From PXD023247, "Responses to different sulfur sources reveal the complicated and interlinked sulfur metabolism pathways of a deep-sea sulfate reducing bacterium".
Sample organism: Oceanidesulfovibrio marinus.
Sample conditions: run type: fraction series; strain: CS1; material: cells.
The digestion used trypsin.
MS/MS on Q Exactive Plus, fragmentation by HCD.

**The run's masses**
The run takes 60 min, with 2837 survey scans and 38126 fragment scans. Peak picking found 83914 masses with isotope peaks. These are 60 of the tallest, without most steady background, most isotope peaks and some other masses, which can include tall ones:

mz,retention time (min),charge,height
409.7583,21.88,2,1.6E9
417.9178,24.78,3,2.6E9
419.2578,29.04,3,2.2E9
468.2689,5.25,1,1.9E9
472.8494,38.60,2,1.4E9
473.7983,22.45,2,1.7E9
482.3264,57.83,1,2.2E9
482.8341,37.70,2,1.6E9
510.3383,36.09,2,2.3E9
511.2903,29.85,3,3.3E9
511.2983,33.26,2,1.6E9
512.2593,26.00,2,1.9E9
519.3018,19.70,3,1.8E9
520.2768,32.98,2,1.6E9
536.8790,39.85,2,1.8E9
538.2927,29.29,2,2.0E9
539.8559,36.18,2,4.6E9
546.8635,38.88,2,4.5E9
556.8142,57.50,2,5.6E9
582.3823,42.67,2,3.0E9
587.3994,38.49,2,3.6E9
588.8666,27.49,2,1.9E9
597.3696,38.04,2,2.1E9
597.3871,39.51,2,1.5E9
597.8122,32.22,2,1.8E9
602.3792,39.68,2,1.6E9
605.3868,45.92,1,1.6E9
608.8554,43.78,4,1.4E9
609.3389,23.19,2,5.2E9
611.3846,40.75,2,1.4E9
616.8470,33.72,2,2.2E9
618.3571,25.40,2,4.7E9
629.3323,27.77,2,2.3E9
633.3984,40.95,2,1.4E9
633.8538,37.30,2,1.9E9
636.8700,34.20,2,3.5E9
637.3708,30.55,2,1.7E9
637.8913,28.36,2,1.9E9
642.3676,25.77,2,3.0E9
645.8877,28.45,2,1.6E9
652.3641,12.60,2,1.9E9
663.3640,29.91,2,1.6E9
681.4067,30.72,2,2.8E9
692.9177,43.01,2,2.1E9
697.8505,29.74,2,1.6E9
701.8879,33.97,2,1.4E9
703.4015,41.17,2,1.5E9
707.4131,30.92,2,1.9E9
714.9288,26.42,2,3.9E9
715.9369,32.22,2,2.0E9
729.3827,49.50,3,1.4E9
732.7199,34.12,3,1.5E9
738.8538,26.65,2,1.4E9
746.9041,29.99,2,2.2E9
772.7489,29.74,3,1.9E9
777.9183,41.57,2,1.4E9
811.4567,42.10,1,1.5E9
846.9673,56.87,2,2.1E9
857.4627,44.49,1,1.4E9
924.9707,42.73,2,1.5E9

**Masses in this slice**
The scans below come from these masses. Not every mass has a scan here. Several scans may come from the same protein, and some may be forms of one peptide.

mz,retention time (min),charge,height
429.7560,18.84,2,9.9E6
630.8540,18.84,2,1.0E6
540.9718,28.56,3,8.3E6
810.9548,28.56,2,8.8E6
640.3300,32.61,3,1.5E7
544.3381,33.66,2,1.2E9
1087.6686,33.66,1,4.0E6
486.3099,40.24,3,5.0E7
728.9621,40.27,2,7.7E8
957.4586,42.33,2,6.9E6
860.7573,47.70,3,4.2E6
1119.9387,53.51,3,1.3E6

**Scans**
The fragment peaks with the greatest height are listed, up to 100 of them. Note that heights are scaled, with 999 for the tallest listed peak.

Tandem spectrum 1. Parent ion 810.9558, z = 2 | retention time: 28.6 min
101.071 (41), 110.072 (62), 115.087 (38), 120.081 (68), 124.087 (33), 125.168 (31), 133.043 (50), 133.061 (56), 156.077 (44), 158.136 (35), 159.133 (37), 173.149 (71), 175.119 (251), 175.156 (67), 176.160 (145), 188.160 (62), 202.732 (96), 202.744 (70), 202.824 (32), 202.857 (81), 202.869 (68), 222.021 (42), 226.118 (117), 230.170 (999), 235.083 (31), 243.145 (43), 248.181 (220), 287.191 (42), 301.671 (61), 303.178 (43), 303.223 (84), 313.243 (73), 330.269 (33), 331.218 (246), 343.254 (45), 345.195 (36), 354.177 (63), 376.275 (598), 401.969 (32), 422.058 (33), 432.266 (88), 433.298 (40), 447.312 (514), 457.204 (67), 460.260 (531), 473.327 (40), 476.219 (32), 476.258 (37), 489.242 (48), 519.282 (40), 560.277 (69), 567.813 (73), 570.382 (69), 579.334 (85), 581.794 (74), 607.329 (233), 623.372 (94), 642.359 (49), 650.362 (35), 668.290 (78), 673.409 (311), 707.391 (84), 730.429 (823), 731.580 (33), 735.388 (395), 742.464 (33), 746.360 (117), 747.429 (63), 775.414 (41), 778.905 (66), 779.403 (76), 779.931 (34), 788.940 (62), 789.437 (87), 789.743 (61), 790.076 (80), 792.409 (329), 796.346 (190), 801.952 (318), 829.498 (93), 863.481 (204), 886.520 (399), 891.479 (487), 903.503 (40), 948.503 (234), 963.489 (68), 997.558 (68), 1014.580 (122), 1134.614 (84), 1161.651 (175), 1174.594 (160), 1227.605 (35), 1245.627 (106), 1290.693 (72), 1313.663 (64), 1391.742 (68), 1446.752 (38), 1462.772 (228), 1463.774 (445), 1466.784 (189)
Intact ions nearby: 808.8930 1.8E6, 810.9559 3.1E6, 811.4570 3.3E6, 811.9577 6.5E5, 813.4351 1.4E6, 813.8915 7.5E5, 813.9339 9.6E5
Fragment ions: 230.170 = cleaved tag; 730.429 = y5; 376.275 = y1; 460.260 = b2; 447.312 = y2; 891.479 = b6; 886.520 = y7; 735.388 = b4; 792.409 = b5; 801.952 = precursor-H2O++; 673.409 = y4; 331.218 = b1; 948.503 = b7; 607.329 = b3; 863.481 = a6; 1161.651 = y9; 1174.594 = b9; 1014.580 = y8; 1245.627 = b10; 829.498 = y6; 432.266 = a2; 579.334 = a3; 707.391 = a4; 303.223 = a1; 1290.693 = y10; 120.081 = imm. F; 997.558 = y8-NH3; 101.071 = imm. Q
Plausible peptides:
#1 [+229.1629]-TEFQGVGPEAK[+229.1629]	99%
From: MCE family protein (DQK91_04095, A0A6P1ZND8)

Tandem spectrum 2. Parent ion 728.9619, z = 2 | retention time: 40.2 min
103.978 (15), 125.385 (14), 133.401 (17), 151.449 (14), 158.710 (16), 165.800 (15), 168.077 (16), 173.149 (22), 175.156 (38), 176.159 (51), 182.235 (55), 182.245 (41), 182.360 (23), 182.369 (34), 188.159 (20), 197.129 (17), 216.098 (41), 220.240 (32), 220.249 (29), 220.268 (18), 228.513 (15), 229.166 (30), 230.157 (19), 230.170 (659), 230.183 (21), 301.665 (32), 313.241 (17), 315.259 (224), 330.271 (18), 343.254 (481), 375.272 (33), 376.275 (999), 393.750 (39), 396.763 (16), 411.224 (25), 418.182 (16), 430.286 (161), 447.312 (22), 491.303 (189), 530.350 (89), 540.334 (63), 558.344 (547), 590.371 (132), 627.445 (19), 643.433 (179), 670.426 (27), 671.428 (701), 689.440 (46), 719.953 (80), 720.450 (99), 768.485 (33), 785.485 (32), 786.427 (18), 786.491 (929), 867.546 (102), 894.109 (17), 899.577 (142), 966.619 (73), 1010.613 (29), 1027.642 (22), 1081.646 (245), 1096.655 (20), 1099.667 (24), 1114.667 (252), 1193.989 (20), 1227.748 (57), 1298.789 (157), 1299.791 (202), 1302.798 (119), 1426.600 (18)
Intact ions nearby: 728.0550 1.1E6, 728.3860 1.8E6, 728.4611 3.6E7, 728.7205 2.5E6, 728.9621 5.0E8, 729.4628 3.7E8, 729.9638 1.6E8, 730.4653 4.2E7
Fragment ions: 376.275 = y1; 786.491 = y5; 671.428 = b4; 230.170 = cleaved tag; 558.344 = b3; 343.254 = b1; 1114.667 = y8; 1081.646 = b8; 315.259 = a1; 491.303 = y2; 643.433 = a4; 430.286 = b2; 899.577 = y6; 590.371 = y3; 867.546 = b6; 720.450 = precursor-NH3++; 530.350 = a3; 719.953 = precursor-H2O++; 966.619 = b7; 540.334 = b3-H2O; 689.440 = y4; 216.098 = int. SQ; 393.750 = y5++; 768.485 = b5; 1010.613 = y7-NH3; 411.224 = int. PVVD; 1027.642 = y7; 1096.655 = y8-H2O; 197.129 = int. PV
Plausible peptides:
#1 [+229.1629]-ISQLPVVDK[+229.1629]	99%
From: CBS domain-containing protein (DQK91_10005, A0A6P1ZHV5)

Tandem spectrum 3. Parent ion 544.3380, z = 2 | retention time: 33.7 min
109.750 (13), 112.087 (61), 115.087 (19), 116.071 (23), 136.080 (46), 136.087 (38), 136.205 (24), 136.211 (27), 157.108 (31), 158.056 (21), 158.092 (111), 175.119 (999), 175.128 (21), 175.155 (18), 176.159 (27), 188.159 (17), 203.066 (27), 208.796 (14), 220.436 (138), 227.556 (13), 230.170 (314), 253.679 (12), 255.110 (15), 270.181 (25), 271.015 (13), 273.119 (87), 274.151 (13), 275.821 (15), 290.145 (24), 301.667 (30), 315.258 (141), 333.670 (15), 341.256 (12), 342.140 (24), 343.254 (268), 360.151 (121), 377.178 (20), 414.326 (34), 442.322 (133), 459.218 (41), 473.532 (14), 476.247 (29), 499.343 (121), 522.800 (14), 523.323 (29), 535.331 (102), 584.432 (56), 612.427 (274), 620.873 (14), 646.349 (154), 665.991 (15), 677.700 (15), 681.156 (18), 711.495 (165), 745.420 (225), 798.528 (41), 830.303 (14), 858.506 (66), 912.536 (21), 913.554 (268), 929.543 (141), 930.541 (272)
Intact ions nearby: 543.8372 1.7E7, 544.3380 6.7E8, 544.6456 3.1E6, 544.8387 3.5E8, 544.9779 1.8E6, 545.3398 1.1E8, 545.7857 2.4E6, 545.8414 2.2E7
Fragment ions: 175.119 = y1; 230.170 = cleaved tag; 612.427 = b4; 343.254 = b1; 913.554 = b7; 745.420 = y7; 711.495 = b5; 646.349 = y6; 315.258 = a1; 442.322 = b2; 499.343 = b3; 360.151 = y3-NH3; 158.092 = y1-NH3; 535.331 = precursor-H2O++; 273.119 = y2-NH3; 112.087 = imm. R-NH3; 584.432 = a4; 459.218 = y4-NH3; 798.528 = b6; 414.326 = a2; 157.108 = y1-H2O; 476.247 = y4; 203.066 = int. SD; 270.181 = int. VGI; 290.145 = y2; 377.178 = y3
Plausible peptides:
#1 [+229.1629]-LVGIVSDR	99%
From: CBS domain-containing protein (DQK91_10005, A0A6P1ZHV5)

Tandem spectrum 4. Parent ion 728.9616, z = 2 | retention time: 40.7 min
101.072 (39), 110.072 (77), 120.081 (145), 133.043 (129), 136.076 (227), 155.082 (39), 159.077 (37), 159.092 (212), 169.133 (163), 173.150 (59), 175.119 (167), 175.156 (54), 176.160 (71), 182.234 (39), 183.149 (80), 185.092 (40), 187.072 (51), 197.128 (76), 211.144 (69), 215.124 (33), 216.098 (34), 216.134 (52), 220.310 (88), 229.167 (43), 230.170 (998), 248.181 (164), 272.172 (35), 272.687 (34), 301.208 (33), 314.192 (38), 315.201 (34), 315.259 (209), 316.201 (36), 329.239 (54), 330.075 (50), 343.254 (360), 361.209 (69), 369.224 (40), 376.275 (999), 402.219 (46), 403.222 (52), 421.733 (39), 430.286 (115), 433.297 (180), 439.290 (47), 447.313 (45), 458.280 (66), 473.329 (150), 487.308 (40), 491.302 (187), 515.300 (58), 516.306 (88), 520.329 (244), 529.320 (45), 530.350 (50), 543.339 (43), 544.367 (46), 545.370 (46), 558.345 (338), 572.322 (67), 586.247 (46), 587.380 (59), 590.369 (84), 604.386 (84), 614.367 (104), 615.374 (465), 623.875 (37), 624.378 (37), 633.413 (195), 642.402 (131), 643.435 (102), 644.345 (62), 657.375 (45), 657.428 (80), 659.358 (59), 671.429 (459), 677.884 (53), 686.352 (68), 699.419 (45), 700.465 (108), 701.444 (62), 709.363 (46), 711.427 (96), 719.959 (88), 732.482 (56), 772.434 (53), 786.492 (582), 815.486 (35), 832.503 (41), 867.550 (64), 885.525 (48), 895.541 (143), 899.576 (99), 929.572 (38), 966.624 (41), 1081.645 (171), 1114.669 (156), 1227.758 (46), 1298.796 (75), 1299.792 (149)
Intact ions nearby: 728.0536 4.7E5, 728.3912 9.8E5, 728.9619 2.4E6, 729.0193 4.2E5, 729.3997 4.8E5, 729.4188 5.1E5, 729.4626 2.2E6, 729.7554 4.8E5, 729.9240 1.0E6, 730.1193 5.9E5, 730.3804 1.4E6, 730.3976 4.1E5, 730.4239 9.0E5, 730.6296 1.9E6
Same precursor as scan 2. The peaks in common include that scan's b7, b8, y1, y2, y3, y5, y6 and y8.
Fragment ions: 376.275 = y1; 230.170 = cleaved tag; 786.492 = y5; 671.429 = b4; 343.254 = b1; 558.345 = b3; 315.259 = a1; 491.302 = y2; 1081.645 = b8; 1114.669 = y8; 430.286 = b2; 643.435 = a4; 899.576 = y6; 719.959 = precursor-H2O++; 590.369 = y3; 867.550 = b6; 530.350 = a3; 966.624 = b7; 101.072 = imm. Q
Plausible peptides:
#1 [+229.1629]-ISQLPVVDK[+229.1629]	99%
From: CBS domain-containing protein (DQK91_10005, A0A6P1ZHV5)

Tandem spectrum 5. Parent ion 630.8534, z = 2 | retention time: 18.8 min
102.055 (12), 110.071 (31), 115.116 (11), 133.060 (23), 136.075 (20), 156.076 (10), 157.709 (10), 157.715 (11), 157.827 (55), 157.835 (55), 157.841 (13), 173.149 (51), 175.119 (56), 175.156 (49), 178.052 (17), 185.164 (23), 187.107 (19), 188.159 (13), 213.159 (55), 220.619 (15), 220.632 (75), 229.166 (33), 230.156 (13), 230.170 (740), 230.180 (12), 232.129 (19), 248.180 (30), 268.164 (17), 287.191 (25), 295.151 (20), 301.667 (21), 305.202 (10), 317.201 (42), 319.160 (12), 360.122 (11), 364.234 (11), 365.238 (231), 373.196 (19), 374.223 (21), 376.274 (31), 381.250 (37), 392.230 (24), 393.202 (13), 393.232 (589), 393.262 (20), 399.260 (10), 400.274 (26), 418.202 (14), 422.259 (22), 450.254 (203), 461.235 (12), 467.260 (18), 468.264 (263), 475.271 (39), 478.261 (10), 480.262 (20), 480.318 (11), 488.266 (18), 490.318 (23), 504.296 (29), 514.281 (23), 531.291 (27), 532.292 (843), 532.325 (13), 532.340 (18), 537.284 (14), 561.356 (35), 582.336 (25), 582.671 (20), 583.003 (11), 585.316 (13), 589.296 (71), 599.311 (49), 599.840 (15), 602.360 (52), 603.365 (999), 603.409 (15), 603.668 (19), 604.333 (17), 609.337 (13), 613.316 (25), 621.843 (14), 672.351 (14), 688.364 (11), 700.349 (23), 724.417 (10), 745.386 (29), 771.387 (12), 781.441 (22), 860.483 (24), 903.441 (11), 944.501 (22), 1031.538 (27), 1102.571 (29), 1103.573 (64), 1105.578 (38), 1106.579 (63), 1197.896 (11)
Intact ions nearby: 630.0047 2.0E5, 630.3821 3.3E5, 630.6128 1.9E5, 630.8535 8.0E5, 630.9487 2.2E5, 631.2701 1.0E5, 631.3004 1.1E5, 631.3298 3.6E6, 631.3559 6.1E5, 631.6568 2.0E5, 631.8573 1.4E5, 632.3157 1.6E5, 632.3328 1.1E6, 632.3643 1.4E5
Fragment ions: 230.170 = cleaved tag; 317.201 = b1; 561.356 = y4; 376.274 = y1; 490.318 = y3; 700.349 = b4; 781.441 = y6; 944.501 = y7; 480.262 = b2; 136.075 = imm. Y; 672.351 = a4; 537.284 = b3; 621.843 = precursor-H2O++; 771.387 = b5; 724.417 = y5
Plausible peptides:
#1 [+229.1629]-SYGYAGGK[+229.1629]	80%
From: Uncharacterized protein (E8L03_15330, A0ABX6NHU9), if the peptide is right

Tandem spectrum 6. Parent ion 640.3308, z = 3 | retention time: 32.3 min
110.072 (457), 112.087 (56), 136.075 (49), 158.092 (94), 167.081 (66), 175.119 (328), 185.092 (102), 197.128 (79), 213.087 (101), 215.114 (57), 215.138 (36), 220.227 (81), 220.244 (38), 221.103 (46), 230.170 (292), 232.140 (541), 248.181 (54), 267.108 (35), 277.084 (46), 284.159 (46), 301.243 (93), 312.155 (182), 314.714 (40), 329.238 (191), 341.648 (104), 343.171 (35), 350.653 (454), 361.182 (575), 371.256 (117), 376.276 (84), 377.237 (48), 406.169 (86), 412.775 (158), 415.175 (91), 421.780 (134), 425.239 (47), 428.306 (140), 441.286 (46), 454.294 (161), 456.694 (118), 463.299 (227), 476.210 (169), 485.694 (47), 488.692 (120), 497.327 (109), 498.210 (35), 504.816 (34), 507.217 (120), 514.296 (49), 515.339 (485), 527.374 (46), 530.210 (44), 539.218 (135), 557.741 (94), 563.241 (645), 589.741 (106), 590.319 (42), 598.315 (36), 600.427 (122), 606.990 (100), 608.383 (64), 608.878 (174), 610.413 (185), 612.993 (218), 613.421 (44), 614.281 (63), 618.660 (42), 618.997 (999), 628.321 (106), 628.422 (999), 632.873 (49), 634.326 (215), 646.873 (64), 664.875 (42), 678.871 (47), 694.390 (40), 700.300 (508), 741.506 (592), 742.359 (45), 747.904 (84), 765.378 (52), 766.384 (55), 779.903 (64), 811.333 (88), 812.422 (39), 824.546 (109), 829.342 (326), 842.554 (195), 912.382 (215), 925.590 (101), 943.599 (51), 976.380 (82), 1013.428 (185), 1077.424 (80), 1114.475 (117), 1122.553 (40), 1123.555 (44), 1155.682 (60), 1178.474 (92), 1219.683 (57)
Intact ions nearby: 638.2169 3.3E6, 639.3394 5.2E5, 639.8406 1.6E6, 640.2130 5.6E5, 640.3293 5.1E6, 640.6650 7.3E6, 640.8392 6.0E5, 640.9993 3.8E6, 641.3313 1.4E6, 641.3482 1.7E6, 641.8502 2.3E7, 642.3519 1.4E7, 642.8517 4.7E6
Fragment ions: 618.997 = precursor-CH4SO+++; 628.422 = b4; 563.241 = y5; 741.506 = b5; 361.182 = y3; 232.140 = y2; 700.300 = y6; 515.339 = b3; 110.072 = imm. H; 350.653 = y6++; 175.119 = y1; 829.342 = y7; 230.170 = cleaved tag; 912.382 = y8-CH4SO; 634.326 = precursor-H2O+++; 842.554 = b6; 329.238 = b1; 1013.428 = y9-CH4SO; 610.413 = b4-H2O; 476.210 = y4; 428.306 = b2; 539.218 = y9++; 600.427 = a4; 507.217 = y9-CH4SO++; 488.692 = y8++; 456.694 = y8-CH4SO++; 1114.475 = y10-CH4SO; 824.546 = b6-H2O; 497.327 = b3-H2O; 589.741 = y10++; 341.648 = y6-H2O++; 925.590 = b7-H2O; 557.741 = y10-CH4SO++; 158.092 = y1-NH3; 301.243 = a1; 1178.474 = y10; 415.175 = y7++; 811.333 = y7-H2O; 406.169 = y7-H2O++; 976.380 = y8; 1077.424 = y9; 197.128 = int. LT-H2O; 779.903 = b12++; 1155.682 = b9-CH4SO; 215.114 = y2-NH3; 1219.683 = b9; 112.087 = imm. R-NH3; 943.599 = b7; 678.871 = b10++; 277.084 = int. M[+15.9949]E; 530.210 = y9-H2O++; 215.138 = int. LT; 343.171 = y3-H2O; 267.108 = int. EH
Plausible peptides:
#1 [+229.1629]-VVSILTTM[+15.9949]EHSDEGR	99%
From: CBS domain-containing protein (DQK91_10005, A0A6P1ZHV5)

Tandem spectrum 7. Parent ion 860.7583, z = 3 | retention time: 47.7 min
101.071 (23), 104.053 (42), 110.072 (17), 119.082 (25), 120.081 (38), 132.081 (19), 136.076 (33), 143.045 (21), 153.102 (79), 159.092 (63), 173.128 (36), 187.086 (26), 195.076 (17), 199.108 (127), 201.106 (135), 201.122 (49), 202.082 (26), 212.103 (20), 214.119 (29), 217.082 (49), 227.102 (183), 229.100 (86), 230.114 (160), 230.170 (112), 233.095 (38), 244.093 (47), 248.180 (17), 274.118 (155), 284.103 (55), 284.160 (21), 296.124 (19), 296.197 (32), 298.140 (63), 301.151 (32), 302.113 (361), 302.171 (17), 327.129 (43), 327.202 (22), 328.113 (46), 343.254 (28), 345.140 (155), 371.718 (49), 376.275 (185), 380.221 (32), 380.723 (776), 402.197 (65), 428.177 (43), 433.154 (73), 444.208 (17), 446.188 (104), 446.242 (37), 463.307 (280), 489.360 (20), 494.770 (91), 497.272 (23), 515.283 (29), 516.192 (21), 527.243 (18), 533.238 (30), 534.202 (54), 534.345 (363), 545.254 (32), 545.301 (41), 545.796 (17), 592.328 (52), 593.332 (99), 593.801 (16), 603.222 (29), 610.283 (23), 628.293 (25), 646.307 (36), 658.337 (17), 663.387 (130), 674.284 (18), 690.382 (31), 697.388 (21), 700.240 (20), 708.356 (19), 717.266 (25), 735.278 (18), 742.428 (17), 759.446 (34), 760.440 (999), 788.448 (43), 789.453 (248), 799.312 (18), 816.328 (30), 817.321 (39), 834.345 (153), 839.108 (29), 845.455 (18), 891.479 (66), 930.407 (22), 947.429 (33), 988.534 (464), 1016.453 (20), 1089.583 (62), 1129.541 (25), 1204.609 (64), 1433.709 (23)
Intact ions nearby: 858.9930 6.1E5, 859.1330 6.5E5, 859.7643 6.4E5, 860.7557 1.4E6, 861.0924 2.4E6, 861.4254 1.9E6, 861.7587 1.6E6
Fragment ions: 760.440 = y5; 380.723 = y5++; 988.534 = y7; 534.345 = y3; 302.113 = b2; 463.307 = y2; 376.275 = y1; 227.102 = int. PE; 230.114 = int. TQ; 274.118 = a2; 345.140 = int. TQD; 834.345 = b7; 201.106 = int. PM-CO; 663.387 = y4; 199.108 = int. TP; 230.170 = cleaved tag; 446.188 = int. TQDT; 494.770 = y7++; 229.100 = int. PM; 433.154 = b3; 891.479 = y6; 402.197 = int. TSNV; 1204.609 = y9; 298.140 = int. PEA; 159.092 = imm. W; 1089.583 = y8; 284.103 = b2-H2O; 534.202 = b4; 217.082 = int. DT; 371.718 = y5-H2O++; 201.122 = int. TV; 244.093 = int. QD; 327.129 = int. TQD-H2O; 104.053 = imm. M; 817.321 = b7-NH3; 233.095 = int. MT; 446.242 = y6++; 173.128 = int. TV-CO; 947.429 = b8; 301.151 = int. SNV; 816.328 = b7-H2O; 214.119 = int. NV; 603.222 = b5-H2O; 202.082 = int. SN; 717.266 = b6-H2O; 1129.541 = b10-H2O; 1433.709 = y11; 101.071 = imm. Q; 327.202 = int. NVI; 930.407 = b8-NH3; 284.160 = int. TVT-H2O; 516.192 = b4-H2O; 212.103 = int. TQ-H2O; 708.356 = y11-H2O++; 735.278 = b6; 302.171 = int. TVT; 444.208 = int. VTQD; 742.428 = y5-H2O; 593.801 = y9-H2O++
Plausible peptides:
#1 DWMTSNVITVTQDTPMPEASK[+229.1629]	99%
From: CBS domain-containing protein (DQK91_10005, A0A6P1ZHV5)

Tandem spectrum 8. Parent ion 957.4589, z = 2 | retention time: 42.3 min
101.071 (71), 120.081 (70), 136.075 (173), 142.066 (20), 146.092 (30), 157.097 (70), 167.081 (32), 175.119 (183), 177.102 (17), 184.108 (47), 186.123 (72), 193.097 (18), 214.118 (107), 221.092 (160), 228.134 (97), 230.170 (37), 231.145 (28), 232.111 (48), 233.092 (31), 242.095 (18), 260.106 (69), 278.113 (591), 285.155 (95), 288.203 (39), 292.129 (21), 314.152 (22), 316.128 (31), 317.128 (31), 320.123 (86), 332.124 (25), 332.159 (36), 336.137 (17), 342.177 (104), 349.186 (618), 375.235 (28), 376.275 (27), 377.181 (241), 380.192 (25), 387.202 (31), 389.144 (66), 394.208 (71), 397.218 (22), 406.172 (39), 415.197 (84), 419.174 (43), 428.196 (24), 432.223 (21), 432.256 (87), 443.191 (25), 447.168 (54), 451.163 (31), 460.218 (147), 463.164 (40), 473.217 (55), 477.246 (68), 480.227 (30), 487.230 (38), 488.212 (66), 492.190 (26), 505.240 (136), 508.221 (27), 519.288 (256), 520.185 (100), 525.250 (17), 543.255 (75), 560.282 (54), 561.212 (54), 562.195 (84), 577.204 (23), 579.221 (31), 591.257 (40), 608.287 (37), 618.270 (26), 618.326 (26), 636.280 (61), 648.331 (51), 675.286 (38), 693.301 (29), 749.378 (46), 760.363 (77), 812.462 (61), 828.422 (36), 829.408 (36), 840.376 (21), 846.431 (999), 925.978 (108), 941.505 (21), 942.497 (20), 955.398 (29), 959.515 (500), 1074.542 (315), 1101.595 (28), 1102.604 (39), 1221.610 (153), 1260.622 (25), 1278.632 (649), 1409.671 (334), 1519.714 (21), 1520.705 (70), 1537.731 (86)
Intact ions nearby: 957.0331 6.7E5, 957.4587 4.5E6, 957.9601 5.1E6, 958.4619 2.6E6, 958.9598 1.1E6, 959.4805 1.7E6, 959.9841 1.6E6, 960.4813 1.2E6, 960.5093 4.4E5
Fragment ions: 846.431 = y8; 1278.632 = y12; 349.186 = a4; 278.113 = b3; 959.515 = y9; 1409.671 = y13; 1074.542 = y10; 519.288 = y5; 377.181 = b4; 175.119 = y1; 136.075 = imm. Y; 221.092 = b2; 1221.610 = y11; 505.240 = b5; 214.118 = int. GGV; 342.177 = int. GGVQ; 228.134 = int. VQ; 285.155 = int. GVQ; 432.256 = y4; 320.123 = int. GFD; 1537.731 = y14; 760.363 = y14-H2O++; 101.071 = imm. Q; 120.081 = imm. F; 157.097 = int. GV; 1520.705 = y14-NH3; 260.106 = b3-H2O; 477.246 = a5; 488.212 = b5-NH3; 636.280 = b6; 648.331 = y6; 749.378 = y7; 288.203 = y2; 675.286 = b7-H2O; 487.230 = b5-H2O; 608.287 = a6; 828.422 = y8-H2O; 829.408 = y8-NH3; 317.128 = int. QMG; 451.163 = int. MGFD; 693.301 = b7; 955.398 = b9; 375.235 = y3; 618.270 = b6-H2O; 1260.622 = y12-H2O; 941.505 = y9-H2O; 840.376 = b8; 1519.714 = y14-H2O; 942.497 = y9-NH3; 193.097 = a2; 336.137 = int. MGF
Plausible peptides:
#1 YGGVQMGFDLPTESGSLR	99%
From: CBS domain-containing protein (DQK91_10005, A0A6P1ZHV5)

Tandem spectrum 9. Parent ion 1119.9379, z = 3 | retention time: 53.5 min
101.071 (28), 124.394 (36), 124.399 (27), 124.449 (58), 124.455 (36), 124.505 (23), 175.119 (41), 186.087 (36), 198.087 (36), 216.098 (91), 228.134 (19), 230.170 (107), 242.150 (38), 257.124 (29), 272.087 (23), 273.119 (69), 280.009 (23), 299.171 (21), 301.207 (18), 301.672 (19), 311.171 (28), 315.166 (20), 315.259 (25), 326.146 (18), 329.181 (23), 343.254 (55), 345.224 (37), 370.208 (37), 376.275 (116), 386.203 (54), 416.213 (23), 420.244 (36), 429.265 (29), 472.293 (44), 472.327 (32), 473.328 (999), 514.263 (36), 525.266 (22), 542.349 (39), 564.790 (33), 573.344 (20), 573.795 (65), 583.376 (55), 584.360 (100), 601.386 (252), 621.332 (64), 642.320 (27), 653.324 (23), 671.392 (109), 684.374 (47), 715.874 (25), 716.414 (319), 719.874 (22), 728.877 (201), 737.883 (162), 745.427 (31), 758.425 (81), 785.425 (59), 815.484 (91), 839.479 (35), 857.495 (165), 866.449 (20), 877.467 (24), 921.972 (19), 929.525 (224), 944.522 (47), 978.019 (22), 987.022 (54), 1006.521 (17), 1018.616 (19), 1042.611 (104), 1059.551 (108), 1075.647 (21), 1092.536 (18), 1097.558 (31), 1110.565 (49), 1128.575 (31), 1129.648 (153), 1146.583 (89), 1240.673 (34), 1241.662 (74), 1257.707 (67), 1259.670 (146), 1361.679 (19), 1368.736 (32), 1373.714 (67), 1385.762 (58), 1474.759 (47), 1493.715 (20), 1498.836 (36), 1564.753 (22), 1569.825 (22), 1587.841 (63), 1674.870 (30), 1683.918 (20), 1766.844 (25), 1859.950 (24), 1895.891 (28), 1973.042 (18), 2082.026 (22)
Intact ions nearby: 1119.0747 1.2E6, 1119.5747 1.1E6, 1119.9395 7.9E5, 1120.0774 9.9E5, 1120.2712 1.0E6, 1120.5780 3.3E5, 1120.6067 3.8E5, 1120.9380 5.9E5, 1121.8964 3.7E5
Fragment ions: 473.328 = y2; 716.414 = y4; 601.386 = y3; 929.525 = y6; 857.495 = b6; 1129.648 = y8; 1259.670 = b10; 376.275 = y1; 671.392 = b4; 1059.551 = b8; 230.170 = cleaved tag; 1042.611 = y7; 584.360 = y3-NH3; 815.484 = y5; 216.098 = int. NT; 1146.583 = b9; 758.425 = b5; 1241.662 = b10-H2O; 273.119 = int. SGQ; 1373.714 = b11; 1257.707 = y9; 1587.841 = b13; 1385.762 = y10; 583.376 = y3-H2O; 386.203 = int. LSGQ; 684.374 = y10-H2O++; 944.522 = b7; 1474.759 = b12; 542.349 = b3; 242.150 = int. QI; 370.208 = int. QLQ; 198.087 = int. NT-H2O; 1498.836 = y11; 186.087 = int. GQ; 839.479 = b6-H2O; 1240.673 = y9-NH3; 1368.736 = y10-NH3; 1128.575 = b9-H2O; 1674.870 = b14; 429.265 = b2; 257.124 = int. QQ; 101.071 = imm. Q; 311.171 = int. INT-H2O; 877.467 = y14-NH3++; 1859.950 = b16; 416.213 = int. SINT; 329.181 = int. INT; 1569.825 = b13-H2O; 299.171 = int. GQL; 315.166 = int. SIN; 1683.918 = y13; 228.134 = int. IN; 301.207 = b1; 1973.042 = b17
Plausible peptides:
#1 [+229.1629]-AQIESVSDSINTLSGQLQQSLNVDQPK[+229.1629]	99%
From: MCE family protein (DQK91_04095, A0A6P1ZND8)
Likely co-fragmented peptide: [+229.1629]-IETTAMEEMNATVLEVAR (2+), giving 175.119 = y1; 345.224 = y3; 472.293 = b2; 573.344 = b3; 745.427 = b5; 1361.679 = y12

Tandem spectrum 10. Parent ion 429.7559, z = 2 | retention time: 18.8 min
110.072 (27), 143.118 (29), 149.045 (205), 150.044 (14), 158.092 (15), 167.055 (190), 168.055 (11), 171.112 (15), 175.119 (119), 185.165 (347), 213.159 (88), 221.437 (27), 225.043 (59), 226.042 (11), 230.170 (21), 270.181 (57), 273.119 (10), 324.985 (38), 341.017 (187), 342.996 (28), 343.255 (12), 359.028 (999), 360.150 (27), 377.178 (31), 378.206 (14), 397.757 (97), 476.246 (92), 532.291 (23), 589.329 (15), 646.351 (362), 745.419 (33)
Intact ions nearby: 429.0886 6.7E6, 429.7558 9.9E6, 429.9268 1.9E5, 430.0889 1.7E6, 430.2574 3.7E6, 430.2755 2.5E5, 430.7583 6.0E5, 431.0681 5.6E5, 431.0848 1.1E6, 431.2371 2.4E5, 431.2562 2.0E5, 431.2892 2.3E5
Against scan 3, the neutral mass is about 229.16 Da lighter. The peaks in common include scan 3's y1, y3, y4, y6 and y7. Moved by the same mass: that scan's b2 to 213.159, b3 to 270.181.
Fragment ions: 646.351 = y6; 185.165 = a2; 175.119 = y1; 476.246 = y4; 213.159 = b2; 270.181 = b3; 745.419 = y7; 377.178 = y3; 360.150 = y3-NH3; 589.329 = y5; 158.092 = y1-NH3; 273.119 = y2-NH3
Plausible peptides:
#1 LVGIVSDR	99%
From: CBS domain-containing protein (DQK91_10005, A0A6P1ZHV5)

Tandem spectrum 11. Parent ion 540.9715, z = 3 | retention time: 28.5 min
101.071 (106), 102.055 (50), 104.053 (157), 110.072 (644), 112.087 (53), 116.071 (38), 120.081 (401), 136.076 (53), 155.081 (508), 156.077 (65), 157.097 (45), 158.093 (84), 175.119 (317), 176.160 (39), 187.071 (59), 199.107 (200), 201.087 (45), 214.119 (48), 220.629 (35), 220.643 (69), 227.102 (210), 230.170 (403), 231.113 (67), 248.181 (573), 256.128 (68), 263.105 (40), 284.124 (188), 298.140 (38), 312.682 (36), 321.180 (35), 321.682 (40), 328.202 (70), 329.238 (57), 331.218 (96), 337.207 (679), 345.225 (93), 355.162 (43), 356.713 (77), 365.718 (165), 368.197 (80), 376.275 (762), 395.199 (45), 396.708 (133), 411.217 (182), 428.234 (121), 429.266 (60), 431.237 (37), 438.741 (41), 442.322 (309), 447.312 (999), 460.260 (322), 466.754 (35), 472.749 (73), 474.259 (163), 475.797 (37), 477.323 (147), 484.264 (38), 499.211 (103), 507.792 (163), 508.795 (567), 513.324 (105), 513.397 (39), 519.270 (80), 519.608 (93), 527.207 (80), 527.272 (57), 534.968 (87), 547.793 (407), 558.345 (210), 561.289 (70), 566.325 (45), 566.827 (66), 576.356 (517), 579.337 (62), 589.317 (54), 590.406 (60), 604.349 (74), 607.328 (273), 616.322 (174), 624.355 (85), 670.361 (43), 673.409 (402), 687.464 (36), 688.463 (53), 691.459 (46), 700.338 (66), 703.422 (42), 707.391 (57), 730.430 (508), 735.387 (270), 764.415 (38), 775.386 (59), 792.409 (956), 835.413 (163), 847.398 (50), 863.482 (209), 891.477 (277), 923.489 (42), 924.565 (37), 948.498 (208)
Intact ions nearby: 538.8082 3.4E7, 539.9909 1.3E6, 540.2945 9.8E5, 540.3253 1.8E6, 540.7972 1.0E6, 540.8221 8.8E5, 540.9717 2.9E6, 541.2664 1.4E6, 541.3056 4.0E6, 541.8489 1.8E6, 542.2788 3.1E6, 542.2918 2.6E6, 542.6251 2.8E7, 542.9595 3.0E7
Same neutral mass as scan 1, in a different charge state and at about the same time. Shared peaks include that scan's b4, b5, b6, b7, y1, y2, y4 and y5.
Fragment ions: 447.312 = y2; 792.409 = b5; 376.275 = y1; 337.207 = y4++; 576.356 = y3; 155.081 = int. GP; 730.430 = y5; 230.170 = cleaved tag; 673.409 = y4; 120.081 = imm. F; 460.260 = b2; 891.477 = b6; 607.328 = b3; 735.387 = b4; 558.345 = y3-H2O; 227.102 = int. PE; 863.482 = a6; 948.498 = b7; 199.107 = int. PE-CO; 284.124 = int. GPE; 365.718 = y5++; 507.792 = y8++; 101.071 = imm. Q; 331.218 = b1; 534.968 = precursor-H2O+++; 356.713 = y5-H2O++; 328.202 = y4-H2O++; 579.337 = a3; 775.386 = b5-NH3; 707.391 = a4; 589.317 = b3-H2O; 102.055 = imm. E; 214.119 = int. GVG; 157.097 = int. GV; 201.087 = int. EA; 355.162 = int. GPEA; 298.140 = int. PEA; 764.415 = a5
Plausible peptides:
#1 [+229.1629]-TEFQGVGPEAK[+229.1629]	99%
From: MCE family protein (DQK91_04095, A0A6P1ZND8)

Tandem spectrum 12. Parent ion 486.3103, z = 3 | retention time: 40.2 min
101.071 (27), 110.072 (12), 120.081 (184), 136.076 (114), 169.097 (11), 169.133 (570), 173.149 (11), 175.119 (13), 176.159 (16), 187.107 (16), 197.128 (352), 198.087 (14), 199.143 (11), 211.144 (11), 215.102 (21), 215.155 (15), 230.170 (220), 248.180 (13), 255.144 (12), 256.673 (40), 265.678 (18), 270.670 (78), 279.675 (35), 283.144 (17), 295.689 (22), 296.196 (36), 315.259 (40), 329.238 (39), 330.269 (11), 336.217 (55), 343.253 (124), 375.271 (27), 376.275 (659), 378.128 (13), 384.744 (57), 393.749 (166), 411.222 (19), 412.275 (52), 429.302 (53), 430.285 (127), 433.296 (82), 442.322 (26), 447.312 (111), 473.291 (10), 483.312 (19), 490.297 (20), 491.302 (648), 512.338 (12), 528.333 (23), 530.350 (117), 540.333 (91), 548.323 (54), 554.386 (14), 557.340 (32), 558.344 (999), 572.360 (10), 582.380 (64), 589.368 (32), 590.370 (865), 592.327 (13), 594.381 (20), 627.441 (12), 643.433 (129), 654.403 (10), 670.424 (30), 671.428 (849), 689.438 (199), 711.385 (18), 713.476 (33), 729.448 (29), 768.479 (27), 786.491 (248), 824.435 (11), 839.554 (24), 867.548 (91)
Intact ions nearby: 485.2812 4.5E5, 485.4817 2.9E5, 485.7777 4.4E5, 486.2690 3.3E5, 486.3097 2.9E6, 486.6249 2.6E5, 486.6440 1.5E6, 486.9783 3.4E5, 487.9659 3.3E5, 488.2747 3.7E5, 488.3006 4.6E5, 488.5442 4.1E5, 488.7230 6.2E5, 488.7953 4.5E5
Same neutral mass as scan 2, at another charge and at about the same time. Recurring here: scan 2's b5, b6, y1, y2, y3, y4, y5 and y5++.
Fragment ions: 558.344 = b3; 590.370 = y3; 671.428 = b4; 376.275 = y1; 491.302 = y2; 169.133 = int. PV-CO; 197.128 = int. PV; 786.491 = y5; 230.170 = cleaved tag; 689.438 = y4; 393.749 = y5++; 643.433 = a4; 430.285 = b2; 343.253 = b1; 530.350 = a3; 540.333 = b3-H2O; 867.548 = b6; 384.744 = y5-H2O++; 336.217 = y4-H2O++; 412.275 = b2-H2O; 315.259 = a1; 296.196 = int. PVV; 101.071 = imm. Q; 768.479 = b5; 839.554 = a6; 295.689 = y3++; 215.102 = int. VD; 411.222 = int. PVVD; 187.107 = int. VD-CO; 211.144 = int. LP; 199.143 = int. VV; 654.403 = b4-NH3; 473.291 = y2-H2O; 572.360 = y3-H2O
Plausible peptides:
#1 [+229.1629]-ISQLPVVDK[+229.1629]	99%
From: CBS domain-containing protein (DQK91_10005, A0A6P1ZHV5)

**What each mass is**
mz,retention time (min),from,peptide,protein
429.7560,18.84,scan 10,LVGIVSDR,CBS domain-containing protein (A0A6P1ZHV5)
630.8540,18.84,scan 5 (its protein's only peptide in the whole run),[+229.1629]-SYGYAGGK[+229.1629] (uncertain),"Uncharacterized protein (A0ABX6NHU9), if the peptide is right (rests on one peptide)"
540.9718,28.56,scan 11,[+229.1629]-TEFQGVGPEAK[+229.1629],MCE family protein (A0A6P1ZND8)
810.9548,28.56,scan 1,[+229.1629]-TEFQGVGPEAK[+229.1629],MCE family protein (A0A6P1ZND8)
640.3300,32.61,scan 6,[+229.1629]-VVSILTTM[+15.9949]EHSDEGR,CBS domain-containing protein (A0A6P1ZHV5)
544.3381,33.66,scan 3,[+229.1629]-LVGIVSDR,CBS domain-containing protein (A0A6P1ZHV5)
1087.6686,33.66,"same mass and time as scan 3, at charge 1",[+229.1629]-LVGIVSDR,CBS domain-containing protein (A0A6P1ZHV5)
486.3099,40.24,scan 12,[+229.1629]-ISQLPVVDK[+229.1629],CBS domain-containing protein (A0A6P1ZHV5)
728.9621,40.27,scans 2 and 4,[+229.1629]-ISQLPVVDK[+229.1629],CBS domain-containing protein (A0A6P1ZHV5)
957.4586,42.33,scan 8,YGGVQMGFDLPTESGSLR,CBS domain-containing protein (A0A6P1ZHV5)
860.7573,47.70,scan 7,DWMTSNVITVTQDTPMPEASK[+229.1629],CBS domain-containing protein (A0A6P1ZHV5)
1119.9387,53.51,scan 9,[+229.1629]-AQIESVSDSINTLSGQLQQSLNVDQPK[+229.1629],MCE family protein (A0A6P1ZND8)

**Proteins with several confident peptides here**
- Scans 1, 9 and 11: 2 peptides of MCE family protein (DQK91_04095, A0A6P1ZND8). These scans cover residues 200-210 and 243-269 of its 306 residues.
- Scans 2, 3, 4, 6, 7, 8, 10 and 12: 5 peptides of CBS domain-containing protein (DQK91_10005, A0A6P1ZHV5). These scans cover residues 5-25, 32-40, 44-51, 140-157 and 170-184 of its 224 residues.